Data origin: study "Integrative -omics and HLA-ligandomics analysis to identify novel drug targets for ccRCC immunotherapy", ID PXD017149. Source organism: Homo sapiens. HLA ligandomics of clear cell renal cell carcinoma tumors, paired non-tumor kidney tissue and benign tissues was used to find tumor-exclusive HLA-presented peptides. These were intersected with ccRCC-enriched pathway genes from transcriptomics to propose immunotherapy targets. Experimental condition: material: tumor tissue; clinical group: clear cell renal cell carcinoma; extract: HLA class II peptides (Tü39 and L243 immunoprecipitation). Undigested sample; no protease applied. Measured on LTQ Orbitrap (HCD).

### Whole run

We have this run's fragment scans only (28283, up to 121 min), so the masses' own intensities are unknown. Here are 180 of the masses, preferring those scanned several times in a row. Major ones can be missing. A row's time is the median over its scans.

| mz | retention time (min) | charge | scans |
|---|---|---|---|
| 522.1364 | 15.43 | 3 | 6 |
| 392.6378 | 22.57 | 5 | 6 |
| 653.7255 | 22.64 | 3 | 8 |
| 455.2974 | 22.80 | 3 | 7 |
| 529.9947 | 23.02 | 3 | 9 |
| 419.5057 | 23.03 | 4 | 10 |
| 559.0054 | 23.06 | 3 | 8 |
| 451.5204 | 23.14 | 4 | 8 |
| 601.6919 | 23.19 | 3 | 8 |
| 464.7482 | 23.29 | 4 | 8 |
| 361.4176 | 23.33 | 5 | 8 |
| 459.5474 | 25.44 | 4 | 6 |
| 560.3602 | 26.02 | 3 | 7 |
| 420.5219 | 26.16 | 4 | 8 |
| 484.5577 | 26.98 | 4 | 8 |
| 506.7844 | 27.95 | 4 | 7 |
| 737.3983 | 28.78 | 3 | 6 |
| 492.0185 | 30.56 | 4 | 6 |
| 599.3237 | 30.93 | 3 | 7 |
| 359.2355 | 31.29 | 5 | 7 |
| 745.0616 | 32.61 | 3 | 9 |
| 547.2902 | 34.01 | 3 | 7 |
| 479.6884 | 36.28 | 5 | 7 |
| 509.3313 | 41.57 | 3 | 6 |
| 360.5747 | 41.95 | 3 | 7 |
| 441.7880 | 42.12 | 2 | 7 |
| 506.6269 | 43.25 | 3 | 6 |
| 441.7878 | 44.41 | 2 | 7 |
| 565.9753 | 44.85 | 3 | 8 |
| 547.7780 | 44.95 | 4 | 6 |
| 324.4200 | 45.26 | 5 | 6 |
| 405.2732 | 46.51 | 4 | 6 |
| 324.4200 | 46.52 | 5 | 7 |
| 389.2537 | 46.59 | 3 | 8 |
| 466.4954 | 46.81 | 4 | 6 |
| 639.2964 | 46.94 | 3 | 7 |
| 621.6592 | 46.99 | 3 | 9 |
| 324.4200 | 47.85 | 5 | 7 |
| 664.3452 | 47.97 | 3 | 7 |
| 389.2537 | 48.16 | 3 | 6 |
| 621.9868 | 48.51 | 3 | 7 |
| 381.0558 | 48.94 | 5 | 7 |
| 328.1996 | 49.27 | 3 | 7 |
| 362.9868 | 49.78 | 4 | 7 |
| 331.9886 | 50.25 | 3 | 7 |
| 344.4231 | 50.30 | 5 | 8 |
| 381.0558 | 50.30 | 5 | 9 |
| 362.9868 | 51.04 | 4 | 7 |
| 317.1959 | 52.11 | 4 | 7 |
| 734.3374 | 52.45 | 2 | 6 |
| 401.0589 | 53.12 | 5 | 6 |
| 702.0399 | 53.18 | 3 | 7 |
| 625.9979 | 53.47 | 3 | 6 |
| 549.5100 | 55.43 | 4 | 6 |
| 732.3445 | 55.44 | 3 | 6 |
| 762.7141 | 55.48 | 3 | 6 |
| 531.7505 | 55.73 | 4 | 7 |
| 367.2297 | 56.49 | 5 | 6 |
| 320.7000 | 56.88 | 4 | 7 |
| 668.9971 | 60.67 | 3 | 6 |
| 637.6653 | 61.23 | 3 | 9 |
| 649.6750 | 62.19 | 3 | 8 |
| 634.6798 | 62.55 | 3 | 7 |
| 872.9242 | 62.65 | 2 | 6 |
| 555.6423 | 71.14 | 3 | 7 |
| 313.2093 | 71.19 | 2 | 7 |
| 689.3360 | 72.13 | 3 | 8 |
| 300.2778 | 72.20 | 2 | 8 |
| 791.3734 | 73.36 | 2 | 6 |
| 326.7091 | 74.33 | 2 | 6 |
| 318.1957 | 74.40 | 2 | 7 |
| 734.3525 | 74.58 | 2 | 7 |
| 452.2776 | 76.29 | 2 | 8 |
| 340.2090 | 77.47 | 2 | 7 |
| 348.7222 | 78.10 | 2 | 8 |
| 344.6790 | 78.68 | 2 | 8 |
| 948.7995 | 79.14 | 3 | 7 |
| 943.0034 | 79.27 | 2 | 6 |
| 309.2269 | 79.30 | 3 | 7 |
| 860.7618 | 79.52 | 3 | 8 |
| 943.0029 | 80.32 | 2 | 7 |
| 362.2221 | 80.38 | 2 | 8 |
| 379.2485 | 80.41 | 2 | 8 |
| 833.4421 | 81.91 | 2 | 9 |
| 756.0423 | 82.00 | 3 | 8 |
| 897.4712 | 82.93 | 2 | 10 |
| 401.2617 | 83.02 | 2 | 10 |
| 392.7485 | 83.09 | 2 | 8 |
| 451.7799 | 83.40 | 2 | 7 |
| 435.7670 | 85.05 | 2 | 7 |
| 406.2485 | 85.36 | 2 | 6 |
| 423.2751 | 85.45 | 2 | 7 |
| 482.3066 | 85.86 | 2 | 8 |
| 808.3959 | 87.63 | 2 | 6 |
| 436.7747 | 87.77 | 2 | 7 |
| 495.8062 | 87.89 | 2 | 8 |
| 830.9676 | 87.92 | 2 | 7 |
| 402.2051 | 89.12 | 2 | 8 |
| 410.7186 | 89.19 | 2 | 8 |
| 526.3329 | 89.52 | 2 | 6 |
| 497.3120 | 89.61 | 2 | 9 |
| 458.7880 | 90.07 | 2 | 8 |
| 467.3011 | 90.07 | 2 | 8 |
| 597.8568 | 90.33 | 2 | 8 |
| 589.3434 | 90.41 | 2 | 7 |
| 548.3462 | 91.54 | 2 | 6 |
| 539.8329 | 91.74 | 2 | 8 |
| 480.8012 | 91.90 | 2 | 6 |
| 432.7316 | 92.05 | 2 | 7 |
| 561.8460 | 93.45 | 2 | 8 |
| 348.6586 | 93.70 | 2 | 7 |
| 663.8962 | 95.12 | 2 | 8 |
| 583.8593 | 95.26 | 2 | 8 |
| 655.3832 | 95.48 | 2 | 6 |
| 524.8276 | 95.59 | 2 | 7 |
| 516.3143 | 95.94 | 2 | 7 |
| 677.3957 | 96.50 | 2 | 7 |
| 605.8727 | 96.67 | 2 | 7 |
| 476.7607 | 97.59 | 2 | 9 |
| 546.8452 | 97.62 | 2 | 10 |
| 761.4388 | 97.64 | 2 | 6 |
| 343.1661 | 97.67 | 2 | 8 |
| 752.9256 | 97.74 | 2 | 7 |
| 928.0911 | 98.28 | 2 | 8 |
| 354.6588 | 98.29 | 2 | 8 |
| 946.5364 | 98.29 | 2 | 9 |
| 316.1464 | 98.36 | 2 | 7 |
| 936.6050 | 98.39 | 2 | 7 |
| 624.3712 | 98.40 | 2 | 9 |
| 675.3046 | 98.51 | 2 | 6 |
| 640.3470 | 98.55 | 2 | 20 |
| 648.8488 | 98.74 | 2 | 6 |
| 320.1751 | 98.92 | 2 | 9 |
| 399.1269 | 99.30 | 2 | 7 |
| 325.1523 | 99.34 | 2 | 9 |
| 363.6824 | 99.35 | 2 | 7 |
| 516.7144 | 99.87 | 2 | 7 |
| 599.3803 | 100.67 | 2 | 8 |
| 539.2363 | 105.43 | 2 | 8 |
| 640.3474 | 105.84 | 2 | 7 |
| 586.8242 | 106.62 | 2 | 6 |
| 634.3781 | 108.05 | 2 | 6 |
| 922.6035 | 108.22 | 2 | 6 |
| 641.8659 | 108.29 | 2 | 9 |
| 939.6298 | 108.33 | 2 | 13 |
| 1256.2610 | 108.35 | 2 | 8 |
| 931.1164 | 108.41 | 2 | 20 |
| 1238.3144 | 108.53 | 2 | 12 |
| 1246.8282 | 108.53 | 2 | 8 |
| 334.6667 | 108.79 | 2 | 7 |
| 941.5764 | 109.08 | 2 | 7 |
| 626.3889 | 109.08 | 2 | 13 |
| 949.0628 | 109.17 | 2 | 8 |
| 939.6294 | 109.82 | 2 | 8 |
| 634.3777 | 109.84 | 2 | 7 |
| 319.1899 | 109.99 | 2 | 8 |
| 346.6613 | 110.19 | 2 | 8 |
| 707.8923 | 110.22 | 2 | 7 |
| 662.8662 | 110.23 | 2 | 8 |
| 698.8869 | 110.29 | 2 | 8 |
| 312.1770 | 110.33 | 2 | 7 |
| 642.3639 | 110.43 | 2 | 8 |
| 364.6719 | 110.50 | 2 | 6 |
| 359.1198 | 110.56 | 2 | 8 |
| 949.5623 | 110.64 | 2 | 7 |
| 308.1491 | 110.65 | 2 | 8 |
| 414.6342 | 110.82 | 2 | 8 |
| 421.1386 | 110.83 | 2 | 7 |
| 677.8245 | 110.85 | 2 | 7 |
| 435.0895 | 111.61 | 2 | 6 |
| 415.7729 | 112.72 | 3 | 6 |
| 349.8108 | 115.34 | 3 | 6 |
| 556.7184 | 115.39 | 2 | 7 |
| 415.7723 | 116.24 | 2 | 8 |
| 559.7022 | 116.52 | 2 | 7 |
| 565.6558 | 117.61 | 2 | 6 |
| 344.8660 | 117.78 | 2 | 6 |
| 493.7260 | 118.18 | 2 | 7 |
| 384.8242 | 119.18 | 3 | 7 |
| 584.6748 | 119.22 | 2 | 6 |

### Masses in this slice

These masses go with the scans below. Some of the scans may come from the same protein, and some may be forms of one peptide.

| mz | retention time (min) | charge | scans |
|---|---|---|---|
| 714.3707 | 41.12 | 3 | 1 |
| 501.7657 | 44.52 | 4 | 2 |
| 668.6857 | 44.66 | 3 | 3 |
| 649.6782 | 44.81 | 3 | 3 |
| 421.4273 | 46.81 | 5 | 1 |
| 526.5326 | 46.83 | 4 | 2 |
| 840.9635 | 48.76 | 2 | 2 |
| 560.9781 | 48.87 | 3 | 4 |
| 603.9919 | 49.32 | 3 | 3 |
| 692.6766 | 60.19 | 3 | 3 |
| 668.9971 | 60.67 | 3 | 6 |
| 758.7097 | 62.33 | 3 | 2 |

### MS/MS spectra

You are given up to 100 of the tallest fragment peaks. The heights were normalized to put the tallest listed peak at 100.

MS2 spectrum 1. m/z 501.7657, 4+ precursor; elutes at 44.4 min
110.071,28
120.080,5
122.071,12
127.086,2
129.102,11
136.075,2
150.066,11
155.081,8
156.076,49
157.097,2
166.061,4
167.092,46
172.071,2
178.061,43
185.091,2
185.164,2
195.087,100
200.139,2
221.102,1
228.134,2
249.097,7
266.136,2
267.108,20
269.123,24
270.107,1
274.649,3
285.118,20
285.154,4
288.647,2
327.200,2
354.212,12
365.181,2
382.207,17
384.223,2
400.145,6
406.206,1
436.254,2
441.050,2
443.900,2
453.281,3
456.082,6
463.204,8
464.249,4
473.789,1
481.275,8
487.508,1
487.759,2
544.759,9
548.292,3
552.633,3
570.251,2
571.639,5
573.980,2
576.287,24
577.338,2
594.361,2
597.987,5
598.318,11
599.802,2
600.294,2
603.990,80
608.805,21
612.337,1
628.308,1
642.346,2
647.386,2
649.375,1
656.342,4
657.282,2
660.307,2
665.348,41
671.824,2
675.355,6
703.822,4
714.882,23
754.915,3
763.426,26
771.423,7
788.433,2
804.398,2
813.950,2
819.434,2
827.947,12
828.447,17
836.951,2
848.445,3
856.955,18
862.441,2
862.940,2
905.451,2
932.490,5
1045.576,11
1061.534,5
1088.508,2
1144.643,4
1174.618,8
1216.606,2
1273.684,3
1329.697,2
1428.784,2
Possible sequences:
1. GHPGNLVIKQRFSGIDEH [0.99]
Identified fragments:
156.076 y1
285.118 y2
400.145 y3
570.251 y5
657.282 y6
1088.508 y9
544.759 y9++
1216.606 y10
608.805 y10++
406.206 y10+++
1329.697 y11
665.348 y11++
443.900 y11+++
714.882 y12++
771.423 y13++
828.447 y14++
552.633 y14+++
856.955 y15++
571.639 y15+++
603.990 y16+++
487.508 y17++++
195.087 b2
463.204 b5
576.287 b6
288.647 b6++
675.355 b7
788.433 b8
573.980 b16+++
267.108 y2-H2O
599.802 y10-H2O++
600.294 y10-NH3++
656.342 y11-H2O++
819.434 y14-H2O++
848.445 y15-NH3++
167.092 a2
548.292 a6
127.086 int. PG-CO
155.081 int. PG
172.071 int. GN
200.139 int. NL-CO
228.134 int. NL
269.123 int. PGN
285.154 int. GNL
327.200 int. NLV
382.207 int. PGNL
384.223 int. GNLV
481.275 int. PGNLV
594.361 int. PGNLVI
110.071 immonium H
120.080 immonium F
487.759 y17++++ iso1

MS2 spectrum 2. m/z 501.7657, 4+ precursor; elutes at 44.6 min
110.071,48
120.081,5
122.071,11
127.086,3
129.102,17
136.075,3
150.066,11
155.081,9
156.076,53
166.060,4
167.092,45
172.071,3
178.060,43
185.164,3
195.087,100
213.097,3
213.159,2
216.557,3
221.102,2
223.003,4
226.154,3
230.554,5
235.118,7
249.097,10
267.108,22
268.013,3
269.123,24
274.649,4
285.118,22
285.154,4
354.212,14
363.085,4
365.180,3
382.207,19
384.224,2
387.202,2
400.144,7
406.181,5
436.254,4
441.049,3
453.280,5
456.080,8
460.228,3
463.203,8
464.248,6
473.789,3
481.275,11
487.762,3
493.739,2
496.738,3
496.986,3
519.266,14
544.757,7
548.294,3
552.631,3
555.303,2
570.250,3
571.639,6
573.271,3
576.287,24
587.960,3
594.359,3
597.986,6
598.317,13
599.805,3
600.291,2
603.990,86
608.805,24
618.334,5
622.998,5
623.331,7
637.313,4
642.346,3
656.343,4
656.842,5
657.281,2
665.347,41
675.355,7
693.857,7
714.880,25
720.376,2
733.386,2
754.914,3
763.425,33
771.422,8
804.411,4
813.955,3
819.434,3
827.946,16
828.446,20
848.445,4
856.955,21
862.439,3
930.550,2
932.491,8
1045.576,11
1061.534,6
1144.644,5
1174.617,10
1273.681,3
The same precursor as scan 1 and at about the same time. Shared peaks include that scan's y11++, y12++, y13++, y14++, y14+++, y15++, y15+++ and y16+++.
Possible sequences:
1. GHPGNLVIKQRFSGIDEH [0.99]
Identified fragments:
156.076 y1
285.118 y2
400.144 y3
570.250 y5
657.281 y6
544.757 y9++
608.805 y10++
665.347 y11++
714.880 y12++
771.422 y13++
828.446 y14++
552.631 y14+++
856.955 y15++
571.639 y15+++
603.990 y16+++
195.087 b2
463.203 b5
576.287 b6
675.355 b7
267.108 y2-H2O
599.805 y10-H2O++
600.291 y10-NH3++
656.343 y11-H2O++
819.434 y14-H2O++
848.445 y15-NH3++
167.092 a2
548.294 a6
127.086 int. PG-CO
155.081 int. PG
172.071 int. GN
185.164 int. LV-CO
213.159 int. LV
235.118 int. HP
269.123 int. PGN
285.154 int. GNL
382.207 int. PGNL
384.224 int. GNLV
406.181 int. HPGN
481.275 int. PGNLV
519.266 int. QRFS
594.359 int. PGNLVI
110.071 immonium H
120.081 immonium F
656.842 y11-H2O++ iso1

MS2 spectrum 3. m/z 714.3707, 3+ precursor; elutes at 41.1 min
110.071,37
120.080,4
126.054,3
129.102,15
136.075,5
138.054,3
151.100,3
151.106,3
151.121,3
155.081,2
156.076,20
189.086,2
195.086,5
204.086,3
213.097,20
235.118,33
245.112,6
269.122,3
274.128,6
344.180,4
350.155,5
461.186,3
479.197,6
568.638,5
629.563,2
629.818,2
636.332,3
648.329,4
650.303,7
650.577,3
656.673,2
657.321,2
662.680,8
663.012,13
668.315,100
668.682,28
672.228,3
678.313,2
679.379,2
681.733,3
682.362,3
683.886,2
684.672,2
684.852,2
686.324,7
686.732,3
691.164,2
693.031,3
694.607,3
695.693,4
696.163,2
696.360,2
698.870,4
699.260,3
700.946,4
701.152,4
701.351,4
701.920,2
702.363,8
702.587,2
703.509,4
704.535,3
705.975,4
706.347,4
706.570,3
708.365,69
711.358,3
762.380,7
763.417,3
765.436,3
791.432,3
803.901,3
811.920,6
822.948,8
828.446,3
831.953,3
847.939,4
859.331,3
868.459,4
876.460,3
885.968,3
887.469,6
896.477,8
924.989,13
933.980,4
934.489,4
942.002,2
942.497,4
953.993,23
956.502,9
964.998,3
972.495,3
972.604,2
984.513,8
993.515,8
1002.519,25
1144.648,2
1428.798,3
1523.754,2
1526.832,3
Possible sequences:
1. HPGNLVIKQRFSGIDEHGH [0.99]
Identified fragments:
156.076 y1
213.097 y2
350.155 y3
479.197 y4
1523.754 y13
762.380 y13++
811.920 y14++
868.459 y15++
953.993 y17++
636.332 y17+++
1002.519 y18++
668.682 y18+++
235.118 b2
831.953 b15++
896.477 b16++
964.998 b17++
993.515 b18++
195.086 y2-H2O
461.186 y4-H2O
274.128 b3-H2O
765.436 b14-H2O++
822.948 b15-H2O++
887.469 b16-H2O++
984.513 b18-H2O++
708.365 precursor-H2O+++
155.081 int. PG
269.122 int. PGN
110.071 immonium H
120.080 immonium F

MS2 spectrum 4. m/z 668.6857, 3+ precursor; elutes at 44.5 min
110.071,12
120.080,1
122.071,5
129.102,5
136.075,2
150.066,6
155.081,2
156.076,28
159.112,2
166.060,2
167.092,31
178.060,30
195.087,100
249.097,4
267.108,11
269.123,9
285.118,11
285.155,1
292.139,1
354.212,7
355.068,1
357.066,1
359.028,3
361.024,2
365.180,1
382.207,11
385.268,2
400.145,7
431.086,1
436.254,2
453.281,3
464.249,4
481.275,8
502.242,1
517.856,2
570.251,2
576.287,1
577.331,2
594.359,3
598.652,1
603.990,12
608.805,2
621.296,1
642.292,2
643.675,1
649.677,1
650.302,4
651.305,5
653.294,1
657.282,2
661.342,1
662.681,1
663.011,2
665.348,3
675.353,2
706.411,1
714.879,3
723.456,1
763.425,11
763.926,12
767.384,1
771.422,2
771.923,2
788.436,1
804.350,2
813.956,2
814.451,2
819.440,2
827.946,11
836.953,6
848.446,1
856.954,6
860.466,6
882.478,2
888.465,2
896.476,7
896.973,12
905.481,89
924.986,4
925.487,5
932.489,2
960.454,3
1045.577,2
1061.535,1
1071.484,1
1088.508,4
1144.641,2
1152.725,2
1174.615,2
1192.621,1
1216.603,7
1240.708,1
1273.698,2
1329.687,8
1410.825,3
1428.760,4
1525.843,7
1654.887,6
The same neutral mass as scan 1, in a different charge state and at about the same time. The peaks in common include that scan's y10, y10++, y11, y11++, y12++, y13++, y15++ and y16+++.
Possible sequences:
1. GHPGNLVIKQRFSGIDEH [0.99]
Identified fragments:
156.076 y1
285.118 y2
400.145 y3
570.251 y5
657.282 y6
804.350 y7
960.454 y8
1088.508 y9
1216.603 y10
608.805 y10++
1329.687 y11
665.348 y11++
1428.760 y12
714.879 y12++
771.422 y13++
856.954 y15++
905.481 y16++
603.990 y16+++
649.677 y17+++
195.087 b2
292.139 b3
576.287 b6
675.353 b7
788.436 b8
860.466 b16++
924.986 b17++
267.108 y2-H2O
1071.484 y9-NH3
819.440 y14-H2O++
848.446 y15-NH3++
896.476 y16-H2O++
896.973 y16-NH3++
167.092 a2
662.681 precursor-H2O+++
663.011 precursor-NH3+++
155.081 int. PG
269.123 int. PGN
285.155 int. GNL
382.207 int. PGNL
481.275 int. PGNLV
594.359 int. PGNLVI
110.071 immonium H
120.080 immonium F
771.923 y13++ iso1
925.487 b17++ iso1

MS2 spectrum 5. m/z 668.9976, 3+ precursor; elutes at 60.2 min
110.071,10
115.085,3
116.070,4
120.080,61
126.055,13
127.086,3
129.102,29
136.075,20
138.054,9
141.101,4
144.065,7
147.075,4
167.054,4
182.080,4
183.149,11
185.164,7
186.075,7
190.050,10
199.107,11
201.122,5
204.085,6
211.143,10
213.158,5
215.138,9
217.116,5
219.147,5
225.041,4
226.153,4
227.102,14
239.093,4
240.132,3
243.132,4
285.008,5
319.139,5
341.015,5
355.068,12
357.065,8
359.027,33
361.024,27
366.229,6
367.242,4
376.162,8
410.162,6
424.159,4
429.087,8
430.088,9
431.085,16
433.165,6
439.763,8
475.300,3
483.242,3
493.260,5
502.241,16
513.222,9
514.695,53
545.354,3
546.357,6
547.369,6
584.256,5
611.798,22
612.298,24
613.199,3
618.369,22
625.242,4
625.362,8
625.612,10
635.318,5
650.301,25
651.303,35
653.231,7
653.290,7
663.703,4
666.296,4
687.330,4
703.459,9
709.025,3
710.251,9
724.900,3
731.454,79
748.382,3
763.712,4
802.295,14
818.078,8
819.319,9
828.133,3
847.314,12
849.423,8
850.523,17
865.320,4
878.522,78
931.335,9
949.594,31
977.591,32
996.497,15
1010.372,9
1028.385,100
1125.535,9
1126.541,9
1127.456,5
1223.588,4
Possible sequences:
1. RPIPPGLFVPECDAHGHY [0.99]
Identified fragments:
182.080 y1
319.139 y2
376.162 y3
513.222 y4
584.256 y5
802.295 y7
931.335 y8
1028.385 y9
514.695 y9++
1127.456 y10
367.242 b3
618.369 b6
731.454 b7
366.229 b7++
878.522 b8
439.763 b8++
977.591 b9
1010.372 y9-H2O
703.459 a7
850.523 a8
949.594 a9
183.149 int. PI-CO
199.107 int. PE-CO
211.143 int. PI
227.102 int. PE
653.231 int. PECDAH
110.071 immonium H
120.080 immonium F
136.075 immonium Y

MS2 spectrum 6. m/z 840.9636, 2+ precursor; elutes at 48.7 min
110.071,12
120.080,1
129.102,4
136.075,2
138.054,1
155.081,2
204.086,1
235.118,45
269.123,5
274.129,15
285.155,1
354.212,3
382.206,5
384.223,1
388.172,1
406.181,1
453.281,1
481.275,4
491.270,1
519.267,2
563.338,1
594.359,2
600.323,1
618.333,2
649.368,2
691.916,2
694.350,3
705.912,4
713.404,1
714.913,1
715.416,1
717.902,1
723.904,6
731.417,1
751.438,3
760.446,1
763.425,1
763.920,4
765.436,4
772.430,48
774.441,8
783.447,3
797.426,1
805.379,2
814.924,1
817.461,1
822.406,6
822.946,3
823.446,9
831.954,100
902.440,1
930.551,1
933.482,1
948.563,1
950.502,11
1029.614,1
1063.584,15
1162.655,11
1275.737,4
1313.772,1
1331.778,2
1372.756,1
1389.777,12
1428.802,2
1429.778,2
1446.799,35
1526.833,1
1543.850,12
Relative to scan 3, this peptide measures about 460.18 Da lighter. Shared peaks include that scan's b2. Shifted by that mass, divided by the ion's charge: that scan's y13 to 1063.584 (y9 here), y17++ to 723.904 (y13++ here), y18++ to 772.430 (y14++ here).
Possible sequences:
1. HPGNLVIKQRFSGID [0.99]
Identified fragments:
694.350 y6
822.406 y7
950.502 y8
1063.584 y9
1162.655 y10
1275.737 y11
1389.777 y12
1446.799 y13
723.904 y13++
1543.850 y14
772.430 y14++
235.118 b2
406.181 b4
519.267 b5
618.333 b6
731.417 b7
717.902 b13++
774.441 b14++
805.379 y7-NH3
933.482 y8-NH3
1372.756 y12-NH3
1428.802 y13-H2O
1429.778 y13-NH3
1526.833 y14-NH3
763.425 y14-H2O++
763.920 y14-NH3++
274.129 b3-H2O
388.172 b4-H2O
600.323 b6-H2O
713.404 b7-H2O
563.338 b10-H2O++
765.436 b14-H2O++
491.270 a5
831.954 precursor-H2O++
155.081 int. PG
269.123 int. PGN
285.155 int. GNL
382.206 int. PGNL
384.223 int. GNLV
481.275 int. PGNLV
594.359 int. PGNLVI
110.071 immonium H
120.080 immonium F

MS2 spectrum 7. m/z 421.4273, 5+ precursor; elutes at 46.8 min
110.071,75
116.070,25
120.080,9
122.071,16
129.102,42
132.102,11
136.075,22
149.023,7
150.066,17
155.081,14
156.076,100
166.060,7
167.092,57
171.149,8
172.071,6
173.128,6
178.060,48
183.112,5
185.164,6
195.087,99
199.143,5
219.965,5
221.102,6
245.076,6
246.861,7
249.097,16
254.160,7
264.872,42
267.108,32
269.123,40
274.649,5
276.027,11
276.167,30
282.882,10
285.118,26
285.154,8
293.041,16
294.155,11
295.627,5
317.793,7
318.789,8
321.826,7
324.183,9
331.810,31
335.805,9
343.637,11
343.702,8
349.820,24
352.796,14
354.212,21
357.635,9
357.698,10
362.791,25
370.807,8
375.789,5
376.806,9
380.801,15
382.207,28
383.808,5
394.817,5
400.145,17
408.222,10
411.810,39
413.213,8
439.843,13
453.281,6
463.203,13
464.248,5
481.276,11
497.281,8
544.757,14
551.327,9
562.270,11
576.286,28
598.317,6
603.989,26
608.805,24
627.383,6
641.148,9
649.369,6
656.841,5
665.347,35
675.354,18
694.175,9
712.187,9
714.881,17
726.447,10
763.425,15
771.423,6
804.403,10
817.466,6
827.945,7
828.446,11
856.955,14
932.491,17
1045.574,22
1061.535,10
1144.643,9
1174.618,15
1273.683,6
Relative to scan 4, this peptide measures about 99.06 Da heavier. The peaks in common include scan 4's y2, y3, y10++, y11++, y12++, y13++, y15++ and y16+++. Moved by the same mass: that scan's b2 to 294.155 (b3 here), b6 to 675.354 (b7 here).
Possible sequences:
1. VGHPGNLVIKQRFSGIDEH [0.99]
Identified fragments:
156.076 y1
285.118 y2
400.145 y3
544.757 y9++
608.805 y10++
665.347 y11++
714.881 y12++
771.423 y13++
828.446 y14++
856.955 y15++
603.989 y16+++
294.155 b3
562.270 b6
675.354 b7
267.108 y2-H2O
129.102 a2
269.123 int. PGN
285.154 int. GNL
382.207 int. PGNL
481.276 int. PGNLV
110.071 immonium H
120.080 immonium F

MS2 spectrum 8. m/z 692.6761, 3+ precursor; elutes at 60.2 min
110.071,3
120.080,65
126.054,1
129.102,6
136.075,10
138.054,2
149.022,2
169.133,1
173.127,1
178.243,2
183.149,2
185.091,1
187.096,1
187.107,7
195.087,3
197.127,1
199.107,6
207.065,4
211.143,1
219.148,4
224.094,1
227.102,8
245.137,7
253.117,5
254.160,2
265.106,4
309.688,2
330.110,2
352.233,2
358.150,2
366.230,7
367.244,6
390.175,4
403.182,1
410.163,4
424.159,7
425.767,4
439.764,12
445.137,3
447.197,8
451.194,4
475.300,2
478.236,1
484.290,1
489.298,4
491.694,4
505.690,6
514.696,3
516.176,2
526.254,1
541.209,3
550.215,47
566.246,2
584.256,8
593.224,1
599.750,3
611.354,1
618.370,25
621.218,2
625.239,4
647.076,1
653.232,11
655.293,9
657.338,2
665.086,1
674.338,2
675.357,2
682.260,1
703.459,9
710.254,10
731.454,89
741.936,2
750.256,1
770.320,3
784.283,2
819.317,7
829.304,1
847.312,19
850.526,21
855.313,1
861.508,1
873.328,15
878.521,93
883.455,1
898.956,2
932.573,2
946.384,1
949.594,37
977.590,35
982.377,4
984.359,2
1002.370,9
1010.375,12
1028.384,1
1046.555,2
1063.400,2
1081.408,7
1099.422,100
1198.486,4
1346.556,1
Against scan 5, the neutral mass is about 71.04 Da heavier. The peaks in common include that scan's b3, b6, b7, b7++, b8, b8++ and b9. Moved by the same mass: that scan's y1 to 253.117 (y2 here), y2 to 390.175 (y3 here), y3 to 447.197 (y4 here), y4 to 584.256 (y5 here), y5 to 655.293 (y6 here).
Possible sequences:
1. RPIPPGLFVPECDAHGHYA [0.99]
Identified fragments:
253.117 y2
390.175 y3
447.197 y4
584.256 y5
655.293 y6
770.320 y7
873.328 y8
1002.370 y9
1099.422 y10
550.215 y10++
1198.486 y11
599.750 y11++
254.160 b2
367.244 b3
618.370 b6
309.688 b6++
731.454 b7
366.230 b7++
878.521 b8
439.764 b8++
977.590 b9
489.298 b9++
855.313 y8-H2O
984.359 y9-H2O
1081.408 y10-H2O
541.209 y10-H2O++
703.459 a7
850.526 a8
949.594 a9
169.133 int. VP-CO
183.149 int. PI-CO
195.087 int. HG
197.127 int. VP
199.107 int. PE-CO
211.143 int. PI
227.102 int. PE
330.110 int. PEC
358.150 int. GHY
403.182 int. AHGH
445.137 int. PECD
516.176 int. PECDA
611.354 int. PPGLFV
653.232 int. PECDAH
110.071 immonium H
120.080 immonium F
136.075 immonium Y

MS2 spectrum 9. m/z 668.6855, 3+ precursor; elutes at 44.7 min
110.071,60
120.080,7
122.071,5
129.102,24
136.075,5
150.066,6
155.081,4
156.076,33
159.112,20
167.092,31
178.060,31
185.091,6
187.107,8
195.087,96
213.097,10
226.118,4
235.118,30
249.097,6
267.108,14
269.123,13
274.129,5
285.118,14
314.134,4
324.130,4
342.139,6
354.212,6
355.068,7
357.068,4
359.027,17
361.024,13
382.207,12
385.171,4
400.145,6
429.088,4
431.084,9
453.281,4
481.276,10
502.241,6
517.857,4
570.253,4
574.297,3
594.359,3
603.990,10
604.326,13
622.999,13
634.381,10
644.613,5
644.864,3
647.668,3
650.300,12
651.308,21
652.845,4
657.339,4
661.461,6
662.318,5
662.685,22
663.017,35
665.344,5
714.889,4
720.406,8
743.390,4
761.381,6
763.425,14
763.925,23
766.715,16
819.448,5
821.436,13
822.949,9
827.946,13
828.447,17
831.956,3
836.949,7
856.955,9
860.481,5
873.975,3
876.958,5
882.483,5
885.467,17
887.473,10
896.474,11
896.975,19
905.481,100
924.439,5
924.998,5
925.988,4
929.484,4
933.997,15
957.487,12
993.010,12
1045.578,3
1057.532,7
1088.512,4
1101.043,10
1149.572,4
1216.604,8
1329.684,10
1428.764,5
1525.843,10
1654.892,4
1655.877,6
The same precursor as scan 4 and at about the same time. Recurring here: that scan's y10, y11, y11++, y12, y12++, y15++, y16++ and y16+++.
Possible sequences:
1. GHPGNLVIKQRFSGIDEH [0.99]
Identified fragments:
156.076 y1
285.118 y2
400.145 y3
570.253 y5
1088.512 y9
1216.604 y10
1329.684 y11
665.344 y11++
1428.764 y12
714.889 y12++
1655.877 y14
828.447 y14++
856.955 y15++
905.481 y16++
603.990 y16+++
195.087 b2
860.481 b16++
924.998 b17++
267.108 y2-H2O
819.448 y14-H2O++
896.474 y16-H2O++
896.975 y16-NH3++
274.129 b3-H2O
657.339 b7-H2O
167.092 a2
662.685 precursor-H2O+++
663.017 precursor-NH3+++
155.081 int. PG
235.118 int. HP
269.123 int. PGN
382.207 int. PGNL
481.276 int. PGNLV
594.359 int. PGNLVI
110.071 immonium H
120.080 immonium F
604.326 y16+++ iso1

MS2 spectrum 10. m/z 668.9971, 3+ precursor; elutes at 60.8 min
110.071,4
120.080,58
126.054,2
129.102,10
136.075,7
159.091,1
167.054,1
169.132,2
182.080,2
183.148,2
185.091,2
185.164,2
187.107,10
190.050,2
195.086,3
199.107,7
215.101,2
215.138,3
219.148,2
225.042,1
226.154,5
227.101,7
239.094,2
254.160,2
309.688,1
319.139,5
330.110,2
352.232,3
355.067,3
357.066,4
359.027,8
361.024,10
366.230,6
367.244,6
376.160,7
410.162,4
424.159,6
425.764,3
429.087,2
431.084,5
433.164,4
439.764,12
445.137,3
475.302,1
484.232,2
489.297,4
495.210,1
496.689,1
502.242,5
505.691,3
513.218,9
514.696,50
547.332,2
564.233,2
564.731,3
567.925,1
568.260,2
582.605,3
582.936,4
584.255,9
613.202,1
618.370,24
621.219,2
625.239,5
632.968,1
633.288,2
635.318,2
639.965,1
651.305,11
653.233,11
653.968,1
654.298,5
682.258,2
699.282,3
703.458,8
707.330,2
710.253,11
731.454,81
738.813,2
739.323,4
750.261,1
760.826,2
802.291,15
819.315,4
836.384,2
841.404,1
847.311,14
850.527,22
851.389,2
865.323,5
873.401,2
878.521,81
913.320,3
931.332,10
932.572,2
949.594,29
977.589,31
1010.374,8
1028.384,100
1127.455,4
The same precursor as scan 5. The peaks in common include scan 5's y3, y4, y5, y7, y8, y9, y9++ and y10.
Possible sequences:
1. RPIPPGLFVPECDAHGHY [0.99]
Identified fragments:
182.080 y1
319.139 y2
376.160 y3
513.218 y4
584.255 y5
699.282 y6
802.291 y7
931.332 y8
1028.384 y9
514.696 y9++
1127.455 y10
564.233 y10++
254.160 b2
367.244 b3
618.370 b6
309.688 b6++
731.454 b7
366.230 b7++
878.521 b8
439.764 b8++
977.589 b9
489.297 b9++
495.210 y4-H2O
913.320 y8-H2O
1010.374 y9-H2O
505.691 y9-H2O++
703.458 a7
850.527 a8
949.594 a9
195.086 int. HG
199.107 int. PE-CO
227.101 int. PE
330.110 int. PEC
445.137 int. PECD
653.233 int. PECDAH
110.071 immonium H
120.080 immonium F
136.075 immonium Y
564.731 y10++ iso1

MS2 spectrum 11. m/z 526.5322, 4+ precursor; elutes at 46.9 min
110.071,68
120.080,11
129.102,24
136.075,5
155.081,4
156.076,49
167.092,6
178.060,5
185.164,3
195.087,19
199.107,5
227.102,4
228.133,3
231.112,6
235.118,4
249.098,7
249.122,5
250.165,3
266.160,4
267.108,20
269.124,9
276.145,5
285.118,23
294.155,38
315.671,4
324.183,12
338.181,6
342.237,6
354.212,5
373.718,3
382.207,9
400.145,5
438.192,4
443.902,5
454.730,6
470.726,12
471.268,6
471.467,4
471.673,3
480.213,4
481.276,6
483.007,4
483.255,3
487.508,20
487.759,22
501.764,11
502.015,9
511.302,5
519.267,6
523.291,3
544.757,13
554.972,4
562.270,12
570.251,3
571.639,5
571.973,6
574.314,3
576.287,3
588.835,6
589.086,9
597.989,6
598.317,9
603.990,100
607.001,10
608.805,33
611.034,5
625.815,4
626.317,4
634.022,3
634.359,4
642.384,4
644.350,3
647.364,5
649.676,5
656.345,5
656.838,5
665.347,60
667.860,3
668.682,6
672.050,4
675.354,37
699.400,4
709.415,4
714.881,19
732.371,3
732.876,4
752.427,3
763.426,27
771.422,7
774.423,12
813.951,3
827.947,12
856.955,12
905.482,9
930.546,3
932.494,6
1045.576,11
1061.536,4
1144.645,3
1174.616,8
The same neutral mass as scan 7, at another charge and at about the same time. The peaks in common include scan 7's y3, y9++, y10++, y11++, y12++, y13++, y15++ and y16+++.
Possible sequences:
1. VGHPGNLVIKQRFSGIDEH [0.99]
Identified fragments:
156.076 y1
285.118 y2
400.145 y3
570.251 y5
544.757 y9++
608.805 y10++
665.347 y11++
443.902 y11+++
714.881 y12++
771.422 y13++
856.955 y15++
571.639 y15+++
905.482 y16++
603.990 y16+++
649.676 y17+++
487.508 y17++++
668.682 y18+++
501.764 y18++++
294.155 b3
562.270 b6
675.354 b7
338.181 b7++
774.423 b8
607.001 b17+++
267.108 y2-H2O
656.345 y11-H2O++
656.838 y11-NH3++
276.145 b3-H2O
129.102 a2
266.160 a3
647.364 a7
155.081 int. PG
167.092 int. GH-CO
195.087 int. GH
228.133 int. NL
235.118 int. HP
269.124 int. PGN
382.207 int. PGNL
481.276 int. PGNLV
519.267 int. QRFS
110.071 immonium H
120.080 immonium F
487.759 y17++++ iso1
502.015 y18++++ iso1
571.973 y15+++ iso1

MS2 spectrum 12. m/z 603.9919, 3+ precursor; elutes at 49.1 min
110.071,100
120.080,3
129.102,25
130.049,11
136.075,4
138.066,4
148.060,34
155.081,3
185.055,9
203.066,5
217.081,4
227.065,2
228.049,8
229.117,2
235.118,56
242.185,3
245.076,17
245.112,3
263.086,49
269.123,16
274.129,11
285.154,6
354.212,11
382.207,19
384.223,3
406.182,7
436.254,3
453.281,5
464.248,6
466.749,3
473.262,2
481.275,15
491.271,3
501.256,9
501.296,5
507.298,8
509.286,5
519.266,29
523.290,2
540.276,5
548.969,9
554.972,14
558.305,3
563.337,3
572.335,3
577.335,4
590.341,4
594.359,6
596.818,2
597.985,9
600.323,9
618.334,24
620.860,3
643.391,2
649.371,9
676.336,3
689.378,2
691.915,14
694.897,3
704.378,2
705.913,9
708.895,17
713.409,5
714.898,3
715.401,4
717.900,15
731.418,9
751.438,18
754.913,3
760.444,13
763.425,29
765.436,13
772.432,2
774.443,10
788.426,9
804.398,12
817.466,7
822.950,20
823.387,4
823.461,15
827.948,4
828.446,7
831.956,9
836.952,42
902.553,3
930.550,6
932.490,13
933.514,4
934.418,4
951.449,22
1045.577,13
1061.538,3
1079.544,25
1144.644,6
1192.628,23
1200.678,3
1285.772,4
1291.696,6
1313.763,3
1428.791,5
Against scan 6, this peptide measures about 129.04 Da heavier. The peaks in common include that scan's b2, b4, b5, b6, b7, b13++ and b14++. Shifted by that mass: that scan's y6 to 823.387 (y7 here), y7 to 951.449 (y8 here), y8 to 1079.544 (y9 here), y9 to 1192.628 (y10 here), y10 to 1291.696 (y11 here).
Possible sequences:
1. HPGNLVIKQRFSGIDE [0.99]
Identified fragments:
148.060 y1
263.086 y2
823.387 y7
951.449 y8
1079.544 y9
540.276 y9++
1192.628 y10
596.818 y10++
1291.696 y11
788.426 y14++
836.952 y15++
558.305 y15+++
235.118 b2
406.182 b4
519.266 b5
618.334 b6
731.418 b7
572.335 b10++
717.900 b13++
774.443 b14++
831.956 b15++
130.049 y1-H2O
245.076 y2-H2O
934.418 y8-NH3
1061.538 y9-H2O
827.948 y15-H2O++
828.446 y15-NH3++
274.129 b3-H2O
501.256 b5-H2O
600.323 b6-H2O
713.409 b7-H2O
563.337 b10-H2O++
708.895 b13-H2O++
765.436 b14-H2O++
822.950 b15-H2O++
491.271 a5
590.341 a6
597.985 precursor-H2O+++
155.081 int. PG
229.117 int. ID
242.185 int. IK
269.123 int. PGN
285.154 int. GNL
382.207 int. PGNL
384.223 int. GNLV
481.275 int. PGNLV
594.359 int. PGNLVI
110.071 immonium H
120.080 immonium F

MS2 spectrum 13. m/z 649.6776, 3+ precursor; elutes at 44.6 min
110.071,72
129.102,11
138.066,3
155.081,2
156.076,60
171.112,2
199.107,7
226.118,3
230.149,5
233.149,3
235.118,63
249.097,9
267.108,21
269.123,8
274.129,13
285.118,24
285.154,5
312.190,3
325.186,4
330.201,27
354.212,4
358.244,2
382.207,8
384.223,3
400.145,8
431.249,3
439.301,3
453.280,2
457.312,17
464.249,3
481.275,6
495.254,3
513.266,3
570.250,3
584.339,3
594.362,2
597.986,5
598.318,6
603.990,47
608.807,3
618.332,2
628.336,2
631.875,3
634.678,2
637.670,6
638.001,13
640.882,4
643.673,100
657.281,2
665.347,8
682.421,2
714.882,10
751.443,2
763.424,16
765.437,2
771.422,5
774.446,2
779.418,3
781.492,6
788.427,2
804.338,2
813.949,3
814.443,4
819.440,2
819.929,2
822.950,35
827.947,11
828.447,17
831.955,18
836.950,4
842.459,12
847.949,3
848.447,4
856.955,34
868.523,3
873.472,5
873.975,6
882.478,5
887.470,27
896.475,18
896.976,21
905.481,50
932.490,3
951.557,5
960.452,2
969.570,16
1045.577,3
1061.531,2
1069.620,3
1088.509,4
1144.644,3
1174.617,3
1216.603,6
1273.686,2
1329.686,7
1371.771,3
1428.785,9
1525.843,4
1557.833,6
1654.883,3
Relative to scan 1, the neutral mass is about 57.02 Da lighter. The peaks in common include that scan's y10++, y11, y11++, y12++, y13++, y14++, y15++ and y16+++. Shifted by that mass: scan 1's b7 to 618.332 (b6 here).
Possible sequences:
1. HPGNLVIKQRFSGIDEH [0.99]
Identified fragments:
156.076 y1
285.118 y2
400.145 y3
570.250 y5
657.281 y6
960.452 y8
1088.509 y9
1216.603 y10
608.807 y10++
1329.686 y11
665.347 y11++
714.882 y12++
771.422 y13++
828.447 y14++
856.955 y15++
905.481 y16++
603.990 y16+++
235.118 b2
618.332 b6
774.446 b14++
831.955 b15++
896.475 b16++
138.066 y1-H2O
267.108 y2-H2O
819.440 y14-H2O++
819.929 y14-NH3++
847.949 y15-H2O++
848.447 y15-NH3++
896.976 y16-NH3++
274.129 b3-H2O
765.437 b14-H2O++
822.950 b15-H2O++
887.470 b16-H2O++
643.673 precursor-H2O+++
155.081 int. PG
171.112 int. GI
269.123 int. PGN
285.154 int. GNL
382.207 int. PGNL
384.223 int. GNLV
481.275 int. PGNLV
594.362 int. PGNLVI
110.071 immonium H

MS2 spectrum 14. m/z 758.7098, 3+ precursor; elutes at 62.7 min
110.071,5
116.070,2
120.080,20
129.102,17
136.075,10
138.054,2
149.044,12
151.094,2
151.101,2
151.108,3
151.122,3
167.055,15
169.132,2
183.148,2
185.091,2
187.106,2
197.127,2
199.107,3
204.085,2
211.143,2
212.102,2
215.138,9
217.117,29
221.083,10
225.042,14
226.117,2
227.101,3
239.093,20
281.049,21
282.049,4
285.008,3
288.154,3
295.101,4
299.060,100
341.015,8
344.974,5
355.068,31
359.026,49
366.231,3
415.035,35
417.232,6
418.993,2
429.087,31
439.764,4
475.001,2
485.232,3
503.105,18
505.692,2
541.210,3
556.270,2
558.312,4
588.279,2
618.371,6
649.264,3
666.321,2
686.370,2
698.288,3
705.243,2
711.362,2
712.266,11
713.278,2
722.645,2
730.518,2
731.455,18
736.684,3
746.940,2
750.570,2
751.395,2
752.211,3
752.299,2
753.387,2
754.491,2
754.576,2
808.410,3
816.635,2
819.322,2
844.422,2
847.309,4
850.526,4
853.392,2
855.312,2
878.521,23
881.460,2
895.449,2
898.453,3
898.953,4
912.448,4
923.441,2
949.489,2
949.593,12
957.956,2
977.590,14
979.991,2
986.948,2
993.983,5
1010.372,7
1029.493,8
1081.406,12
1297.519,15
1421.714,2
Against scan 8, the neutral mass is about 198.10 Da heavier. The peaks in common include that scan's b6, b7, b7++, b8, b8++ and b9. Moved by the same mass, divided by the ion's charge: scan 8's y3 to 588.279 (y5 here), y6 to 853.392 (y8 here), y10 to 1297.519 (y12 here), y10++ to 649.264 (y12++ here).
Possible sequences:
1. RPIPPGLFVPECDAHGHYAPT [0.90]
Identified fragments:
217.117 y2
288.154 y3
588.279 y5
853.392 y8
1297.519 y12
649.264 y12++
618.371 b6
731.455 b7
366.231 b7++
878.521 b8
439.764 b8++
977.590 b9
1421.714 b13
711.362 b13++
912.448 b17++
993.983 b18++
1029.493 b19++
199.107 y2-H2O
850.526 a8
949.593 a9
110.071 immonium H
120.080 immonium F
136.075 immonium Y

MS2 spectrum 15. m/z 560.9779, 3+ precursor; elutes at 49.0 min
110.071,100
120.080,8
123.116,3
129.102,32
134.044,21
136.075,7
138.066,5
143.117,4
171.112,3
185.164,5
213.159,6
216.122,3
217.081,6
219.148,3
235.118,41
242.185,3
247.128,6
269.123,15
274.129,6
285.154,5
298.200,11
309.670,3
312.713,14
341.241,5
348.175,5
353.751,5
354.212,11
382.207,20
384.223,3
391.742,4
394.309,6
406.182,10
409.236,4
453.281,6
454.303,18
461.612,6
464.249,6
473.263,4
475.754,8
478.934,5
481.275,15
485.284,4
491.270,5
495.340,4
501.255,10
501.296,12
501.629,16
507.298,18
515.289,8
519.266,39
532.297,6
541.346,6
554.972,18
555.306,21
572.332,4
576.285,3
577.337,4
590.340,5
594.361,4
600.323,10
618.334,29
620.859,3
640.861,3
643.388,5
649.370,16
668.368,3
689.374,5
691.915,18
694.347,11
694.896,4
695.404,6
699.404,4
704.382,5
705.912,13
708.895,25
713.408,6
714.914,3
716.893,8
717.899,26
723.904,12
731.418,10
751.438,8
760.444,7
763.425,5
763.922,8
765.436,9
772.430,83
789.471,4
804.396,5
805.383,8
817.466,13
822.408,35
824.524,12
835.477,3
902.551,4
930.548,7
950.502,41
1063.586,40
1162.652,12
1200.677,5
The same neutral mass as scan 6, in a different charge state and at about the same time. The peaks in common include scan 6's b13++, y6, y7, y8, y9, y10, y13++ and y14++.
Possible sequences:
1. HPGNLVIKQRFSGID [0.99]
Identified fragments:
134.044 y1
247.128 y2
694.347 y6
822.408 y7
950.502 y8
475.754 y8++
1063.586 y9
532.297 y9++
1162.652 y10
723.904 y13++
772.430 y14++
515.289 y14+++
235.118 b2
406.182 b4
519.266 b5
618.334 b6
309.670 b6++
731.418 b7
717.899 b13++
804.396 y7-H2O
805.383 y7-NH3
763.425 y14-H2O++
763.922 y14-NH3++
274.129 b3-H2O
501.255 b5-H2O
600.323 b6-H2O
713.408 b7-H2O
485.284 b9-H2O++
708.895 b13-H2O++
765.436 b14-H2O++
491.270 a5
590.340 a6
554.972 precursor-H2O+++
143.117 int. GI-CO
171.112 int. GI
185.164 int. LV-CO
213.159 int. LV
242.185 int. IK
269.123 int. PGN
285.154 int. GNL
382.207 int. PGNL
384.223 int. GNLV
481.275 int. PGNLV
594.361 int. PGNLVI
110.071 immonium H
120.080 immonium F
555.306 precursor-H2O+++ iso1

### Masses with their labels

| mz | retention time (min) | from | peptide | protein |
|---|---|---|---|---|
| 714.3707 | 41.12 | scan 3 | HPGNLVIKQRFSGIDEHGH | NID1 |
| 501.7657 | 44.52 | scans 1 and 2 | GHPGNLVIKQRFSGIDEH | NID1 |
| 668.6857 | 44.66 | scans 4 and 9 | GHPGNLVIKQRFSGIDEH | NID1 |
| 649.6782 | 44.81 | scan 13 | HPGNLVIKQRFSGIDEH | NID1 |
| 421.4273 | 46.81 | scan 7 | VGHPGNLVIKQRFSGIDEH | NID1 |
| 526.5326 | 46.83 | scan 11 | VGHPGNLVIKQRFSGIDEH | NID1 |
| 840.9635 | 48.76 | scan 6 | HPGNLVIKQRFSGID | NID1 |
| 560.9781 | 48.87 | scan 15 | HPGNLVIKQRFSGID | NID1 |
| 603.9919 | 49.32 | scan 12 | HPGNLVIKQRFSGIDE | NID1 |
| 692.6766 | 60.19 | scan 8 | RPIPPGLFVPECDAHGHYA | NID1 |
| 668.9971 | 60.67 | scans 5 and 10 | RPIPPGLFVPECDAHGHY | NID1 |
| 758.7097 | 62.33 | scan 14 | RPIPPGLFVPECDAHGHYAPT | NID1 |

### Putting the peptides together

- Scans 1, 2, 3, 4, 5, 6, 7, 8, 9, 10, 11, 12, 13, 14 and 15: 9 peptides of Nidogen-1 (NID1, P14543). These scans cover residues 525-545 and 867-887 of its 1247 residues.